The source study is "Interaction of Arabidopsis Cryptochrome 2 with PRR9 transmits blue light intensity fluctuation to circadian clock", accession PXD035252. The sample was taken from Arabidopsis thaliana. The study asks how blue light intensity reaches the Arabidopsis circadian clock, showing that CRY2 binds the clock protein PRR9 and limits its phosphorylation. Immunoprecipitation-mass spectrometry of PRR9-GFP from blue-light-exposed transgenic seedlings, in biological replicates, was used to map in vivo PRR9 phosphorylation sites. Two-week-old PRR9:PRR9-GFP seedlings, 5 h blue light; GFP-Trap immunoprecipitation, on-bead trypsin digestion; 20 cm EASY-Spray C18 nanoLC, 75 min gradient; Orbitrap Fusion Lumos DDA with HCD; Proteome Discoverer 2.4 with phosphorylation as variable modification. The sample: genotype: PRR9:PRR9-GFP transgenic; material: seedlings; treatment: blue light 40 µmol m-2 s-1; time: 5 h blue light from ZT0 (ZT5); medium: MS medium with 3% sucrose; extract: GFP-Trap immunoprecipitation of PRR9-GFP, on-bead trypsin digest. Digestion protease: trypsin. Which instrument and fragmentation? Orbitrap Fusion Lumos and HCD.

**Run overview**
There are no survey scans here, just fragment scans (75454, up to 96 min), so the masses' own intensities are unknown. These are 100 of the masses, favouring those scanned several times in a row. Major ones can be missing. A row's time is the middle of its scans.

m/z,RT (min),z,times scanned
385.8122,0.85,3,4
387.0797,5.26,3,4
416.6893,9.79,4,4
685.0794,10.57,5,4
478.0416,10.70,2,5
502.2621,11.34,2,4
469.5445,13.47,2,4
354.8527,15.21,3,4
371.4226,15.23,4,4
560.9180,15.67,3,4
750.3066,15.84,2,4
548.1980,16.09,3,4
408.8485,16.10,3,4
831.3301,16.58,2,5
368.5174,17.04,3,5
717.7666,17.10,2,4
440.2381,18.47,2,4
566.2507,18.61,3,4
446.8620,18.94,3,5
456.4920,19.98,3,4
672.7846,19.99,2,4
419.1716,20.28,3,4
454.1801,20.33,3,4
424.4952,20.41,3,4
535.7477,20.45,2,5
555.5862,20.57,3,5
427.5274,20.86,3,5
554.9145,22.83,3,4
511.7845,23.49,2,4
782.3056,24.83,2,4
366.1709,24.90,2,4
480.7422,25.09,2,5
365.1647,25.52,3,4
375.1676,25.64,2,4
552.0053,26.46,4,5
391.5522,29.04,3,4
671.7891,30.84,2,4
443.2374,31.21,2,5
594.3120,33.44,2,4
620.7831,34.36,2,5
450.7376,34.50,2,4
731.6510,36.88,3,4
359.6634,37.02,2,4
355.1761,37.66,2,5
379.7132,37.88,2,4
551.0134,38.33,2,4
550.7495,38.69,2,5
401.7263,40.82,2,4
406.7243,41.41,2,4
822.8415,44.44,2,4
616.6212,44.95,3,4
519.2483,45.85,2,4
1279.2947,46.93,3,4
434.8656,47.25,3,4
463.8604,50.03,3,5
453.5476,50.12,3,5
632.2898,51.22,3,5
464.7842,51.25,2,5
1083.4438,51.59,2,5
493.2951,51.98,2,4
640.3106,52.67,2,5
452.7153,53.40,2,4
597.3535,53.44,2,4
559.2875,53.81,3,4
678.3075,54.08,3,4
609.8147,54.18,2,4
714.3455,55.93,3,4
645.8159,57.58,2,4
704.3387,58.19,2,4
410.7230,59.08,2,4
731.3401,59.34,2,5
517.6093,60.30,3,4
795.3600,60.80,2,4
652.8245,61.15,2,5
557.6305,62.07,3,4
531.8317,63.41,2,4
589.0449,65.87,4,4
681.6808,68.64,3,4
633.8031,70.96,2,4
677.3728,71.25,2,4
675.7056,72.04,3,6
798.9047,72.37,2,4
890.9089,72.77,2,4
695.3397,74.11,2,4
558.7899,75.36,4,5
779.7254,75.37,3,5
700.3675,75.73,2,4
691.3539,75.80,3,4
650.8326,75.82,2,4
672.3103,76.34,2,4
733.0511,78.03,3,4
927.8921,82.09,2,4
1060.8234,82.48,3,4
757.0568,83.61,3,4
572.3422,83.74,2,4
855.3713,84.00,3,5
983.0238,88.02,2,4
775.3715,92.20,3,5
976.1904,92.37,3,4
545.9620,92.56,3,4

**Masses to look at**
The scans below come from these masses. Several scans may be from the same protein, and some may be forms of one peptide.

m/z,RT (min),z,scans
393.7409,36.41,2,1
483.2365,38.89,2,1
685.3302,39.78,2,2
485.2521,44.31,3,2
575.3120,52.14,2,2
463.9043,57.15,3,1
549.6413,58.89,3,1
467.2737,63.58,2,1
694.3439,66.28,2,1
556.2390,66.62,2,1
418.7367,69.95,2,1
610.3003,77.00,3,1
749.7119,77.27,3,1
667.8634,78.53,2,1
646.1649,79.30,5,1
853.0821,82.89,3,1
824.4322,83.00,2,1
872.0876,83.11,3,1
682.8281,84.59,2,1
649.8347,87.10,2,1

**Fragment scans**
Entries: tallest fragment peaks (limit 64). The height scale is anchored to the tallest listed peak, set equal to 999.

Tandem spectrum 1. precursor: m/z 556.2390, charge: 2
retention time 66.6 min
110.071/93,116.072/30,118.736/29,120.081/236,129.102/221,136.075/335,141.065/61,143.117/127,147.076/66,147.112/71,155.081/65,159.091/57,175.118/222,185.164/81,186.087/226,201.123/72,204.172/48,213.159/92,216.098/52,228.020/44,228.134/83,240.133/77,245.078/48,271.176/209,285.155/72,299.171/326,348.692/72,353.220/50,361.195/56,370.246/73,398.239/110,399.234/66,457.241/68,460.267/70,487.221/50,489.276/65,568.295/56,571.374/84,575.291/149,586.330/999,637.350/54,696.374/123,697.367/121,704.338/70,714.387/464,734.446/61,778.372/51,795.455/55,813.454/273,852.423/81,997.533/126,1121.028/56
Ranking:
* EDYEDVWR: 99%
From: Calcium-dependent protein kinase 4 (CPK4, Q38869) (or a close relative)
What each peak is: y1 = 175.118, y2 = 361.195, y3 = 460.267, y4 = 575.291, y5 = 704.338, b2 = 245.078, Imm-Y = 136.075, Imm-W = 159.091

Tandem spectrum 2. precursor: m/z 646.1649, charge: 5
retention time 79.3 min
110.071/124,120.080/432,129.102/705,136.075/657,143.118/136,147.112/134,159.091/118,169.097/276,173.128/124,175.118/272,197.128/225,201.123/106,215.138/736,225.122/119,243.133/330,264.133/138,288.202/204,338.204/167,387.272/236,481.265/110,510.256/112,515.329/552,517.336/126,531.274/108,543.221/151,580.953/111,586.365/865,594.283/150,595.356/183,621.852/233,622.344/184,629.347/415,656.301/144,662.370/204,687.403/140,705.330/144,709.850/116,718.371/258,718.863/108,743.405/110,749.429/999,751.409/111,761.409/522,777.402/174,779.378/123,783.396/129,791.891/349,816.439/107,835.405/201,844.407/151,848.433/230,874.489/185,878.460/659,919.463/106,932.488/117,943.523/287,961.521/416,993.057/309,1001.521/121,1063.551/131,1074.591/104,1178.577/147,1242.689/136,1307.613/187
Ranking:
* KPQAAVKPDALKEPPSIDVPALSLDELKEK: 90%
From: PTI1-like tyrosine-protein kinase 3 (PTI13, B9DFG5)
What each peak is: y1 = 147.112, y4 = 517.336, y6 = 761.409, y7 = 874.489, y8 = 961.521, y8(2+) = 481.265, y9 = 1074.591, y11 = 1242.689, y11(2+) = 621.852, b6 = 595.356, b18(2+) = 943.523, b18(3+) = 629.347, b19(2+) = 993.057, b19(3+) = 662.370, y1-18 = 129.102, y6-18 = 743.405, b3-17(2+) = 169.097, int. PPSID = 510.256

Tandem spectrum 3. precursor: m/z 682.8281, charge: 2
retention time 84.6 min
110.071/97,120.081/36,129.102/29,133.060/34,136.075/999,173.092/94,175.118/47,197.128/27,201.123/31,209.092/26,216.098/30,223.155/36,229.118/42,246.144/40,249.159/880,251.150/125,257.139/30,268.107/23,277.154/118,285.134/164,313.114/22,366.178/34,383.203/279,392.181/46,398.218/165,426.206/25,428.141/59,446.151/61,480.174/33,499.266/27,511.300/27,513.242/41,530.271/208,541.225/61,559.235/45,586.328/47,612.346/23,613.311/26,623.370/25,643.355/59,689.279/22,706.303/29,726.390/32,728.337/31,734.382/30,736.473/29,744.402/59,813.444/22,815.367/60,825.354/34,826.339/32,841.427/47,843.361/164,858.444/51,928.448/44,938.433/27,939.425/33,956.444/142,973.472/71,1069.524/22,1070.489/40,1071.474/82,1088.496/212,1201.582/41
Ranking:
* YLDGPDPGFVER: 80%
From: F1K23.12 (Q9SHQ0), if the peptide is right
What each peak is: y1 = 175.118, y9 = 973.472, y10 = 1088.496, y11 = 1201.582, b2 = 277.154, b3 = 392.181, y9-17 = 956.444, y10-18 = 1070.489, y10-17 = 1071.474, a2 = 249.159, int. LD-28 = 201.123, int. LD = 229.118, Imm-F = 120.081, Imm-Y = 136.075

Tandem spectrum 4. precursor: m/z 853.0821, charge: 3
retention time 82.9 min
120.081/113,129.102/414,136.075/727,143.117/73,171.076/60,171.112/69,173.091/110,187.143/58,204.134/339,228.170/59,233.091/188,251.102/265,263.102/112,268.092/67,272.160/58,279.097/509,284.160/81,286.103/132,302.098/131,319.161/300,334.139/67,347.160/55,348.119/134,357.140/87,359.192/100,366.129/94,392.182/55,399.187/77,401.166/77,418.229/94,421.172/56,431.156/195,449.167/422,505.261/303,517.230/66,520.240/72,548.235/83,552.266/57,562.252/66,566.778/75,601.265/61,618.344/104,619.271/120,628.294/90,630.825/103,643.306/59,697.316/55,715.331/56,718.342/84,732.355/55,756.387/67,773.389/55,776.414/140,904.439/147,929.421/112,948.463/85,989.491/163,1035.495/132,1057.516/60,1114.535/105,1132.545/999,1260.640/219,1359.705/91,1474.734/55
Ranking:
* YDSTLGIFDADVKPSGDSALSVDGK: 99%
From: Glyceraldehyde-3-phosphate dehydrogenase GAPA2, chloroplastic (GAPA2, Q9LPW0)
What each peak is: y2 = 204.134, y3 = 319.161, y4 = 418.229, y5 = 505.261, y6 = 618.344, y8 = 776.414, y10 = 948.463, y11 = 1035.495, y12 = 1132.545, y12(2+) = 566.778, y13 = 1260.640, y13(2+) = 630.825, y14 = 1359.705, y15 = 1474.734, y16(2+) = 773.389, y18(2+) = 904.439, y20(2+) = 989.491, b2 = 279.097, b3 = 366.129, y1-18 = 129.102, y12-18 = 1114.535, b3-18 = 348.119, b4-18 = 449.167, b5-18 = 562.252, b6-18 = 619.271, b7-18 = 732.355, a2 = 251.102, int. LG-28 = 143.117, int. LG = 171.112, int. VK = 228.170, int. FD = 263.102, int. TLG = 272.160, int. DAD = 302.098, int. FDA = 334.139, int. PSGD = 357.140, int. STLG = 359.192, int. DADV = 401.166, Imm-F = 120.081, Imm-Y = 136.075

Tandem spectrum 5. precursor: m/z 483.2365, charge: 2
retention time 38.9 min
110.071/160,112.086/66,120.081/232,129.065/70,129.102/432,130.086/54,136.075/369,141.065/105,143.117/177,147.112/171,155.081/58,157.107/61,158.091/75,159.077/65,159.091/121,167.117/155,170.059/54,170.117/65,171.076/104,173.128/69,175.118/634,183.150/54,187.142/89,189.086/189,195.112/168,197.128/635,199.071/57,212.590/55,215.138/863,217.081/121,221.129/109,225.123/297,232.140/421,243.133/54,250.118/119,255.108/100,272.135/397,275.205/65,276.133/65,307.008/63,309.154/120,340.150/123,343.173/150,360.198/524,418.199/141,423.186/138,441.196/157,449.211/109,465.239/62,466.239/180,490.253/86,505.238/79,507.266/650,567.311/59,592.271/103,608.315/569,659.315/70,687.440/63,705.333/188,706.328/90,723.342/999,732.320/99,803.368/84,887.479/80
Ranking:
* ELDTFQGR: 99%
From: DEAD-box ATP-dependent RNA helicase 50 (RH50, Q8GUG7)
What each peak is: y1 = 175.118, y2 = 232.140, y3 = 360.198, y4 = 507.266, y5 = 608.315, y6 = 723.342, b2 = 243.133, y1-18 = 157.107, y1-17 = 158.091, y3-17 = 343.173, y6-18 = 705.333, b2-18 = 225.123, b3-18 = 340.150, b4-18 = 441.196, a2 = 215.138, int. DT-28 = 189.086, int. DT-18 = 199.071, int. DT = 217.081, int. FQ = 276.133, Imm-R-17 = 112.086, Imm-F = 120.081

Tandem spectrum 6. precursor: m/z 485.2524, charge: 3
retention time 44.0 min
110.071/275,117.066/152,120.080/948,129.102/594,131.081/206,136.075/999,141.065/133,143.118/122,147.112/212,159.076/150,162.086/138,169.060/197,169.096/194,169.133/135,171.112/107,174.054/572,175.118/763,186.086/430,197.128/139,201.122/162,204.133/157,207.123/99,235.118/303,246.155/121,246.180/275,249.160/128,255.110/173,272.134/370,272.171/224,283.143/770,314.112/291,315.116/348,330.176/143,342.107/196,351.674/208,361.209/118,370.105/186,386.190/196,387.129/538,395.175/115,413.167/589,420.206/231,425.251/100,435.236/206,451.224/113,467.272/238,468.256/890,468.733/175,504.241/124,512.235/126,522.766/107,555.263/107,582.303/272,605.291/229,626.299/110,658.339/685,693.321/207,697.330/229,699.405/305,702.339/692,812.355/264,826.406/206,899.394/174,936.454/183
Ranking:
* KIEFPHPTEEAR: 99%
From: 26S proteasome regulatory subunit 6A homolog A (RPT5A, Q9SEI2) (or a close relative)
What each peak is: y1 = 175.118, y2 = 246.155, y4 = 504.241, y5 = 605.291, y6 = 702.339, y6(2+) = 351.674, y7(2+) = 420.206, y8 = 936.454, y8(2+) = 468.733, Imm-H = 110.071, Imm-F = 120.080
Likely interfering peptide: ASDDFYPR [z=2] - b2 = 159.076, y2 = 272.171, y3 = 435.236, y4 = 582.303, y5 = 697.330, y6 = 812.355, y7 = 899.394

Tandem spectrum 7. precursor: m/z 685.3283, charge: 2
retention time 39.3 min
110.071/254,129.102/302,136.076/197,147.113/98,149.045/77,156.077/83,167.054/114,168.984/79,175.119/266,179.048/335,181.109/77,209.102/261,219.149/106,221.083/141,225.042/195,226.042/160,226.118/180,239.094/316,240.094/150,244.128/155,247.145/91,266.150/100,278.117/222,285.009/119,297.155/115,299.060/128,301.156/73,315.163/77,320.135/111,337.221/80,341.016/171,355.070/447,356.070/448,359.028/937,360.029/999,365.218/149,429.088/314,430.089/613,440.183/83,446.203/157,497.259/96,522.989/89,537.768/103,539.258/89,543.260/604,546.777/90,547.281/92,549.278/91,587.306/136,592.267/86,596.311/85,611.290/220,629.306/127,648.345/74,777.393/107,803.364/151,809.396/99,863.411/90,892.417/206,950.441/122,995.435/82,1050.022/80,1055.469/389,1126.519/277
Ranking:
* DKAYDEVYNPR: 90%
From: DEAD-box ATP-dependent RNA helicase 50 (RH50, Q8GUG7)
What each peak is: y1 = 175.119, y4 = 549.278, y5 = 648.345, y6 = 777.393, y7 = 892.417, y8 = 1055.469, y9 = 1126.519, b2 = 244.128, b3 = 315.163, b2-18 = 226.118, b3-18 = 297.155, b7-18 = 803.364, Imm-Y = 136.076

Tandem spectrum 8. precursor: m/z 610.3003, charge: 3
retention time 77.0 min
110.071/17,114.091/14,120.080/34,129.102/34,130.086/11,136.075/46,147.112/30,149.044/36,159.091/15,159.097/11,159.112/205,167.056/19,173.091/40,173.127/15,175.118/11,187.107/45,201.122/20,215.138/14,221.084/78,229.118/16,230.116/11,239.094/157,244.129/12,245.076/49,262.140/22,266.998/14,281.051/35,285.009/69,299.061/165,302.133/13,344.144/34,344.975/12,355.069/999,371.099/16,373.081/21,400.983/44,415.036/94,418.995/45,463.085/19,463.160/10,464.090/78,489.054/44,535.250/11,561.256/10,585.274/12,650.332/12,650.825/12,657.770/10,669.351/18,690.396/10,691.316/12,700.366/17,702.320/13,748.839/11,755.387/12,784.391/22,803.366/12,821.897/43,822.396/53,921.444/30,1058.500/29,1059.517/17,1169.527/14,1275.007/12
Ranking:
* SVDEVIQHHDFFLDK: 99%
From: Gamma-tubulin complex component 2 (GCP2, Q9C5H9)
What each peak is: y1 = 147.112, y2 = 262.140, y5 = 669.351, y6 = 784.391, y7 = 921.444, y8 = 1058.500, y10(2+) = 650.332, y13(2+) = 821.897, b2 = 187.107, b3 = 302.133, y1-18 = 129.102, y1-17 = 130.086, y2-18 = 244.129, y9-17 = 1169.527, y9-17(2+) = 585.274, y12-18(2+) = 755.387, a2 = 159.112, Imm-H = 110.071, Imm-F = 120.080, y13(2+) iso1 = 822.396

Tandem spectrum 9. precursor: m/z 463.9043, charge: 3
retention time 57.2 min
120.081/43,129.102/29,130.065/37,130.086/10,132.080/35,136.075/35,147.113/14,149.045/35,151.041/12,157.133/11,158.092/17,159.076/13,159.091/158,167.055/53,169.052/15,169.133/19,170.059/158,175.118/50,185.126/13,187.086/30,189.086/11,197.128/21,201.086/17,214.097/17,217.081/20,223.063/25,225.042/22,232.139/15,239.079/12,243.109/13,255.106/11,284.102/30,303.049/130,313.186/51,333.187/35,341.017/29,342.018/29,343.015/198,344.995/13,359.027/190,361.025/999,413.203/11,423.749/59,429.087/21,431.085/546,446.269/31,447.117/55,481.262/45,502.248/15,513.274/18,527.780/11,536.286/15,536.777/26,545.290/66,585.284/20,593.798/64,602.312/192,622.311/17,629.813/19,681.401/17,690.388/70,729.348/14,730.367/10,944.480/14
Ranking:
* WNQDRPFLTGR: 99%
From: Gamma-tubulin complex component 2 (GCP2, Q9C5H9)
What each peak is: y1 = 175.118, y2 = 232.139, y3 = 333.187, y4 = 446.269, y6 = 690.388, y7(2+) = 423.749, y8(2+) = 481.262, y9(2+) = 545.290, y10(2+) = 602.312, y1-17 = 158.092, y9-18(2+) = 536.286, y9-17(2+) = 536.777, y10-17(2+) = 593.798, b2-17 = 284.102, Imm-F = 120.081, Imm-W = 159.091

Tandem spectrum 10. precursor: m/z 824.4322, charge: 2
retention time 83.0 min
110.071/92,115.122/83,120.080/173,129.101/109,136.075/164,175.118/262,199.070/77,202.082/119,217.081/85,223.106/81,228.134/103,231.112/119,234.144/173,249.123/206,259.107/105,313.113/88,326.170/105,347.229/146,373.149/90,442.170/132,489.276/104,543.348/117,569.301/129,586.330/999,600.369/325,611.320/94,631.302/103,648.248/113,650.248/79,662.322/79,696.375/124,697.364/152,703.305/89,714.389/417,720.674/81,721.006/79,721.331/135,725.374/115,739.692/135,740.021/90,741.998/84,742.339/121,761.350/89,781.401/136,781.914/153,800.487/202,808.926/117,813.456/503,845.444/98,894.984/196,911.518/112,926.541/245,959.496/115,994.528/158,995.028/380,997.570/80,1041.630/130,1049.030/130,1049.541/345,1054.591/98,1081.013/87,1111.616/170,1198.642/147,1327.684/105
Ranking:
* EFNSELQSLGPVLSK: 90%
From: Gamma-tubulin complex component 2 (GCP2, Q9C5H9)
What each peak is: y2 = 234.144, y3 = 347.229, y5 = 543.348, y6 = 600.369, y8 = 800.487, y10 = 1041.630, y1-18 = 129.101, y9-17 = 911.518, b2-18 = 259.107, b3-18 = 373.149, a2 = 249.123, Imm-F = 120.080

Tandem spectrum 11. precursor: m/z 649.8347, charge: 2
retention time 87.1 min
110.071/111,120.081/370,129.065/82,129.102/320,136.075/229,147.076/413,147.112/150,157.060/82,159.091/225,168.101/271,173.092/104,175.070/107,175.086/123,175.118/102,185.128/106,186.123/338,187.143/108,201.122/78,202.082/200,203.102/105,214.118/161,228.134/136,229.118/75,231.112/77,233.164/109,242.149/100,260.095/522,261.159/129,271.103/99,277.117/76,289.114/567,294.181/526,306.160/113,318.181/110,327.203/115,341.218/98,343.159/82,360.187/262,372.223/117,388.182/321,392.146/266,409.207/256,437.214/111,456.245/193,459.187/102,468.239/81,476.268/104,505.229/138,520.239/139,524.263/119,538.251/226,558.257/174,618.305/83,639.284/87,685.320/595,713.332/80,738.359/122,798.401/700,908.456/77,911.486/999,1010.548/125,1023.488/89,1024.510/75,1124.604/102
Ranking:
* SSNVLLFEDFK: 70%
* SSNVLIFEDFK: 30%
From: PTI1-like tyrosine-protein kinase 3 (PTI13, B9DFG5)
What each peak is for the leading candidate: y1 = 147.112, y2 = 294.181, y3 = 409.207, y4 = 538.251, y5 = 685.320, y5(2+) = 343.159, y6 = 798.401, y7 = 911.486, y7(2+) = 456.245, y8 = 1010.548, y9 = 1124.604, b2 = 175.070, b3 = 289.114, b4 = 388.182, y1-18 = 129.102, y4-18 = 520.239, b2-18 = 157.060, b3-18 = 271.103, a2 = 147.076, a4 = 360.187, int. NV-28 = 186.123, int. SN = 202.082, int. NV = 214.118, int. LF-28 = 233.164, int. LF = 261.159, int. FE = 277.117, int. NVL = 327.203, int. FED = 392.146, int. LFED = 505.229, Imm-F = 120.081

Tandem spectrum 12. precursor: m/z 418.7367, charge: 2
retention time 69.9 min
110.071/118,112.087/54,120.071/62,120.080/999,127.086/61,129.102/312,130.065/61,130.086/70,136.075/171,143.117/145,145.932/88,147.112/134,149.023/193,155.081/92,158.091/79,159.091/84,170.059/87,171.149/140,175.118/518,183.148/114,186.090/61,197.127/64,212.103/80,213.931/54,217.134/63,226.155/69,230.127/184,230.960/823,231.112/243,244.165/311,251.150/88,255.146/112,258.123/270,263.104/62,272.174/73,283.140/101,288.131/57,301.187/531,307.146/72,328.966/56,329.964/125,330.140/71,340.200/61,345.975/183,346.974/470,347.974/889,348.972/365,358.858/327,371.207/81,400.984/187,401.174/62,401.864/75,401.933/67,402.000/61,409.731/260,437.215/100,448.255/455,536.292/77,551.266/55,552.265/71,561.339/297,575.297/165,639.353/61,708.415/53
Ranking:
* QFIFGPK: 99%
From: hypothetical protein (AT9943_LOCUS14459, A0A7G2ETU7)
What each peak is: y1 = 147.112, y2 = 244.165, y3 = 301.187, y4 = 448.255, y5 = 561.339, y6 = 708.415, b4 = 536.292, y1-18 = 129.102, y1-17 = 130.086, y2-18 = 226.155, b2-18 = 258.123, b3-18 = 371.207, b5-18 = 575.297, parent-18(2+) = 409.731, Imm-F = 120.080

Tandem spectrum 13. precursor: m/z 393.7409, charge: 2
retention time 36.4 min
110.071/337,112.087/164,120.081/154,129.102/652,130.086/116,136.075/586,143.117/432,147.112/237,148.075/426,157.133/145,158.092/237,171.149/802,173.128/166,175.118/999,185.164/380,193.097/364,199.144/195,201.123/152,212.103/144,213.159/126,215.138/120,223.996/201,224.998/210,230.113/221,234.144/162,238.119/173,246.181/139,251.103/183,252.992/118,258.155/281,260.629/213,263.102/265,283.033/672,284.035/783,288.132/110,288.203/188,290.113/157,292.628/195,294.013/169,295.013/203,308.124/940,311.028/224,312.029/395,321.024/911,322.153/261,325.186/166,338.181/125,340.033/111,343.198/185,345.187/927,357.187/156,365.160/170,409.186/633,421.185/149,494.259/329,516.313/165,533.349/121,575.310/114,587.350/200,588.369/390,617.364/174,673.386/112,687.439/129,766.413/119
Ranking:
* IAVLEGGK: 90%
From: Ribonuclease E/G-like protein, chloroplastic (RNE, F4IV66)
What each peak is: y1 = 147.112, y7 = 673.386, y1-18 = 129.102, y1-17 = 130.086, a2 = 157.133

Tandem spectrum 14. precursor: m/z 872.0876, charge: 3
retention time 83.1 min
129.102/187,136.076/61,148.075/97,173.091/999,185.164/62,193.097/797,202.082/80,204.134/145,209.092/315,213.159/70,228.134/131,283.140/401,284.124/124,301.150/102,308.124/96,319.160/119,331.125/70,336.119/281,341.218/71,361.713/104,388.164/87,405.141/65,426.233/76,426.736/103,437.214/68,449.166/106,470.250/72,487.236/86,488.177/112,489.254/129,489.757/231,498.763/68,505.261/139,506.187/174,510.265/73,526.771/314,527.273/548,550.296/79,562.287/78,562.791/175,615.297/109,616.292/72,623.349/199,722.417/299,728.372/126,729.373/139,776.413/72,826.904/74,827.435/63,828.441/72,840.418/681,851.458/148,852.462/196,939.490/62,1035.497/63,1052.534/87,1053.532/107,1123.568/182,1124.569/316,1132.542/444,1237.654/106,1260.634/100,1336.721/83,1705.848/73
Ranking:
* [Carbamidomethyl]-YDSTLGIFDADVKPSGDSALSVDGK: 35%
From: Glyceraldehyde-3-phosphate dehydrogenase GAPA2, chloroplastic (GAPA2, Q9LPW0), if the peptide is right
What each peak is: y2 = 204.134, y3 = 319.160, y5 = 505.261, y8 = 776.413, y11 = 1035.497, y12 = 1132.542, y13 = 1260.634, b2 = 336.119, y1-18 = 129.102, y3-18 = 301.150, y9-18(2+) = 437.214, b3-18 = 405.141, b4-18 = 506.187, a1 = 193.097, a2 = 308.124, int. GDSA = 331.125, int. FDAD = 449.166, Imm-Y = 136.076

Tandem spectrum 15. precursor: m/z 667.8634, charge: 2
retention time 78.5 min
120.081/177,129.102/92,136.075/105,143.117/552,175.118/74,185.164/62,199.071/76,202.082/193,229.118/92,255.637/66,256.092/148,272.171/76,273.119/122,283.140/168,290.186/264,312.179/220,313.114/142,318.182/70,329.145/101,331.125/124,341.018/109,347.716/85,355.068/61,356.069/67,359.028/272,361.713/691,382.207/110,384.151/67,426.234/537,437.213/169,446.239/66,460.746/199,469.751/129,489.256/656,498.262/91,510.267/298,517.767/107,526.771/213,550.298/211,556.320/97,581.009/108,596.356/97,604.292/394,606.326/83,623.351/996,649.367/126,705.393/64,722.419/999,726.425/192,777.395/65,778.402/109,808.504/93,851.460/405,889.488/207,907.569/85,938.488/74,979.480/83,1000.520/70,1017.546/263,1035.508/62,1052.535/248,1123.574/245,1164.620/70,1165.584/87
Ranking:
* [Carbamidomethyl]-IFQYGLGGGIPR: 70%
From: APE1 (AXX17_At5g36010, A0A384KYJ2), if the peptide is right
What each peak is: y1 = 175.118, y2 = 272.171, y6 = 556.320, y8 = 726.425, y9 = 889.488, y10 = 1017.546, y11 = 1164.620, b2 = 318.182, b3 = 446.239, y10-17 = 1000.520, a1 = 143.117, a2 = 290.186, Imm-F = 120.081, Imm-Y = 136.075

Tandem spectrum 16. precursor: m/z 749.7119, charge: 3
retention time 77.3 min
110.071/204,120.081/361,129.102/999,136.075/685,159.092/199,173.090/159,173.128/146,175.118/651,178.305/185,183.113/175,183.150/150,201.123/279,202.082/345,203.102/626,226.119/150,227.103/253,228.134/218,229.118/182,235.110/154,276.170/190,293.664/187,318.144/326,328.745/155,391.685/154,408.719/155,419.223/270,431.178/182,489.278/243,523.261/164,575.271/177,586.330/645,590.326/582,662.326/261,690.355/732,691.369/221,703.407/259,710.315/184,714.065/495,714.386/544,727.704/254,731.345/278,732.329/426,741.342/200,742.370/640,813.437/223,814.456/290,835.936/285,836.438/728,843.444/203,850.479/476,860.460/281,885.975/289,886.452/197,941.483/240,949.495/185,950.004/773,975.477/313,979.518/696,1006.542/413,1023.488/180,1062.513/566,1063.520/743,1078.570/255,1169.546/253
Ranking:
* KLDNAAEPESNVEFLTQVSR: 90%
From: PTI1-like tyrosine-protein kinase 3 (PTI13, B9DFG5)
What each peak is: y1 = 175.118, y4 = 489.278, y5 = 590.326, y6 = 703.407, y7 = 850.479, y8 = 979.518, b7 = 742.370, b11 = 1169.546, Imm-F = 120.081

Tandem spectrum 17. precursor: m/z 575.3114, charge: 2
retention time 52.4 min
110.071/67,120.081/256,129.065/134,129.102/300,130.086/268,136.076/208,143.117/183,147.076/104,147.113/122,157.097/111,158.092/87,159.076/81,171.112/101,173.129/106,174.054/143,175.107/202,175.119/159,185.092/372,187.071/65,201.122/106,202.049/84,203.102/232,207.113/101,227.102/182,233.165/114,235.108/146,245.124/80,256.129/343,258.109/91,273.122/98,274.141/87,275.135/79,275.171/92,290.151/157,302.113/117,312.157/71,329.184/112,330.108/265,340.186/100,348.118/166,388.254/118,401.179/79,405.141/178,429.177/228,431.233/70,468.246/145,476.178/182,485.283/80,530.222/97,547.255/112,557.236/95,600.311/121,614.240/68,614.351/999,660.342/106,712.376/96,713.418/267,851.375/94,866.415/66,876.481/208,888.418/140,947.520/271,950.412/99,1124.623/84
Ranking:
* TTAYVPELQK: 99%
From: Formamidopyrimidine-DNA glycosylase (FPG1, O80358)
What each peak is: y1 = 147.113, y2 = 275.171, y3 = 388.254, y5 = 614.351, y6 = 713.418, y7 = 876.481, y8 = 947.520, b2 = 203.102, b3 = 274.141, y1-18 = 129.102, y1-17 = 130.086, b2-18 = 185.092, b3-18 = 256.129, a2 = 175.107, int. PEL = 340.186, int. PELQ = 468.246, Imm-Y = 136.076

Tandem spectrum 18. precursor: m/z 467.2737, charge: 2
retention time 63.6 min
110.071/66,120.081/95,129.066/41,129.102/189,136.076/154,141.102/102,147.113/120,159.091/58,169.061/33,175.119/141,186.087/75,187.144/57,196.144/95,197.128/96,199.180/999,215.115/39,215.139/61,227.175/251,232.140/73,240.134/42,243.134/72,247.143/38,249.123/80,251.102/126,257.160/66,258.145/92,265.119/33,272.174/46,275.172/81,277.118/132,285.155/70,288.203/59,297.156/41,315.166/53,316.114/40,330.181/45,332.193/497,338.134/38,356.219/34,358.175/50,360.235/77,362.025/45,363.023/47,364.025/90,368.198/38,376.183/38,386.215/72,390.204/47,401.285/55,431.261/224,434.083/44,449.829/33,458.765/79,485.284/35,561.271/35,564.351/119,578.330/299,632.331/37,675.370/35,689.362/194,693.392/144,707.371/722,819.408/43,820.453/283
Ranking:
* LLEFVGQK: 99%
From: GPI mannosyltransferase I (AT9943_LOCUS19758, A0A7G2FE76)
What each peak is: y1 = 147.113, y2 = 275.172, y3 = 332.193, y4 = 431.261, y5 = 578.330, y6 = 707.371, y7 = 820.453, b2 = 227.175, b3 = 356.219, y1-18 = 129.102, y2-18 = 257.160, y2-17 = 258.145, y3-17 = 315.166, y6-18 = 689.362, a2 = 199.180, parent-17(2+) = 458.765, int. GQ = 186.087, int. LE-28 = 215.139, int. LE = 243.134, int. FV = 247.143, int. EF-28 = 249.123, int. EF = 277.118, int. VGQ = 285.155, int. LEF = 390.204, Imm-F = 120.081

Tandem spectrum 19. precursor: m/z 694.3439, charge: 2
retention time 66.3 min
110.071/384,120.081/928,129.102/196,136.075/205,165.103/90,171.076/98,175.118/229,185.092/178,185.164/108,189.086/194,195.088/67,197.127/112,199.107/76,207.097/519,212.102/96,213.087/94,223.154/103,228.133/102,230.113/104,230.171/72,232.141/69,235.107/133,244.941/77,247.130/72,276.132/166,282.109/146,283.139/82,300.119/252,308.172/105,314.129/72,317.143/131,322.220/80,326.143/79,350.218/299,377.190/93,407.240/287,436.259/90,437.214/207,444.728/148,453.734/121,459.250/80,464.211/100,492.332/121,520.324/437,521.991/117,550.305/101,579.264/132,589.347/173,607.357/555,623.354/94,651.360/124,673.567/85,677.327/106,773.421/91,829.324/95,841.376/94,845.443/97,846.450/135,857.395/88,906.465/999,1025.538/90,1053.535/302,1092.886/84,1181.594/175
Ranking:
* VIHGISPSDFQTS: 99%
From: Formamidopyrimidine-DNA glycosylase (FPG1, O80358)
What each peak is: y2 = 207.097, b3 = 350.218, b4 = 407.240, b5 = 520.324, b6 = 607.357, b9 = 906.465, b9(2+) = 453.734, b10 = 1053.535, b11 = 1181.594, y2-18 = 189.086, y3-18 = 317.143, y4-18 = 464.211, y11-18(2+) = 579.264, b6-18 = 589.347, b9-18(2+) = 444.728, a2 = 185.164, a3 = 322.220, a5 = 492.332, a10 = 1025.538, int. SP = 185.092, int. HG = 195.088, int. QT-18 = 212.102, int. QT = 230.113, int. FQ = 276.132, int. PSD-18 = 282.109, int. PSD = 300.119, int. IHG = 308.172, Imm-H = 110.071, Imm-F = 120.081

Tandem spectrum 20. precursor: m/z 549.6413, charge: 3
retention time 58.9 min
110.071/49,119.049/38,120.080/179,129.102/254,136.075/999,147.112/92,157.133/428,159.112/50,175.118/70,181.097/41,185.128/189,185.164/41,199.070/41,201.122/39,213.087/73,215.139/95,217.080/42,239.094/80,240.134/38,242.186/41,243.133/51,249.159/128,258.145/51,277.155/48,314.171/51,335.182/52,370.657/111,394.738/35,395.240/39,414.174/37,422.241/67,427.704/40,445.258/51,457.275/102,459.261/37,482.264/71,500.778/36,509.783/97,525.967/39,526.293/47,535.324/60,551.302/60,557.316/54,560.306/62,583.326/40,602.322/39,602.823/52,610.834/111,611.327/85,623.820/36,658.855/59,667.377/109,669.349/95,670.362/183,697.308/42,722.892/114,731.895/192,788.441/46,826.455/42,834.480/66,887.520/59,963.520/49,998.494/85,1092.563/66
Ranking:
* ALELKEEGNKLFQK: 99%
From: Protein PHOX4 (PHOX4, F4JTI1) (or a close relative)
What each peak is: y1 = 147.112, y3 = 422.241, y4 = 535.324, y7 = 834.480, y8 = 963.520, y8(2+) = 482.264, y9 = 1092.563, y10(2+) = 610.834, y11(2+) = 667.377, y12(2+) = 731.895, y13(2+) = 788.441, b2 = 185.128, b3 = 314.171, y1-18 = 129.102, y2-17 = 258.145, y10-17(2+) = 602.322, y11-17(2+) = 658.855, y12-18(2+) = 722.892, a2 = 157.133, Imm-F = 120.080, y10-17(2+) iso1 = 602.823

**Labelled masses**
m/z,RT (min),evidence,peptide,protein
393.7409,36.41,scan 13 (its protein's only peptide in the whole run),IAVLEGGK,RNE (rests on one peptide)
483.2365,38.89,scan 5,ELDTFQGR,RH50
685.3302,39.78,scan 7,DKAYDEVYNPR,RH50
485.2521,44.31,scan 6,KIEFPHPTEEAR,RPT5A (or a close relative)
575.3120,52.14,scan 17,TTAYVPELQK,FPG1
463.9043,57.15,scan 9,WNQDRPFLTGR,GCP2
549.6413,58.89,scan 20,ALELKEEGNKLFQK,PHOX4 (or a close relative)
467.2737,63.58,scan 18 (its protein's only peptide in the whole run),LLEFVGQK,GPI mannosyltransferase I (A0A7G2FE76) (rests on one peptide)
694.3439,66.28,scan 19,VIHGISPSDFQTS,FPG1
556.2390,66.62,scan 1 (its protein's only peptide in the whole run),EDYEDVWR,CPK4 (or a close relative) (rests on one peptide)
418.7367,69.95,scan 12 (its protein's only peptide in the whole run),QFIFGPK,hypothetical protein (A0A7G2ETU7) (rests on one peptide)
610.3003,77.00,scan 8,SVDEVIQHHDFFLDK,GCP2
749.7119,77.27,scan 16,KLDNAAEPESNVEFLTQVSR,PTI13
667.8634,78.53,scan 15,[Carbamidomethyl]-IFQYGLGGGIPR (uncertain),"APE1 (A0A384KYJ2), if the peptide is right"
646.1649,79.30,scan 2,KPQAAVKPDALKEPPSIDVPALSLDELKEK,PTI13
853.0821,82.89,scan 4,YDSTLGIFDADVKPSGDSALSVDGK,GAPA2
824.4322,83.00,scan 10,EFNSELQSLGPVLSK,GCP2
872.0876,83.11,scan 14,[Carbamidomethyl]-YDSTLGIFDADVKPSGDSALSVDGK (only a guess),"GAPA2, if the peptide is right"
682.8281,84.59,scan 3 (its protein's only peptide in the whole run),YLDGPDPGFVER (uncertain),"F1K23.12 (Q9SHQ0), if the peptide is right (rests on one peptide)"
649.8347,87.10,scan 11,SSNVLLFEDFK (I or L uncertain),PTI13

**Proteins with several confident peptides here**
- Scans 2, 11 and 16: 3 peptides of PTI1-like tyrosine-protein kinase 3 (PTI13, B9DFG5). These scans cover residues 80-109, 142-161 and 248-258 of its 408 residues.
- Scans 5 and 7: 2 peptides of DEAD-box ATP-dependent RNA helicase 50 (RH50, Q8GUG7). These scans cover residues 298-316 of its 781 residues.
- Scans 8, 9 and 10: 3 peptides of Gamma-tubulin complex component 2 (GCP2, Q9C5H9). These scans cover residues 15-25, 563-577 and 643-657 of its 678 residues.
- Scans 17 and 19: 2 peptides of Formamidopyrimidine-DNA glycosylase (FPG1, O80358). These scans cover residues 34-46 and 268-277 of its 390 residues.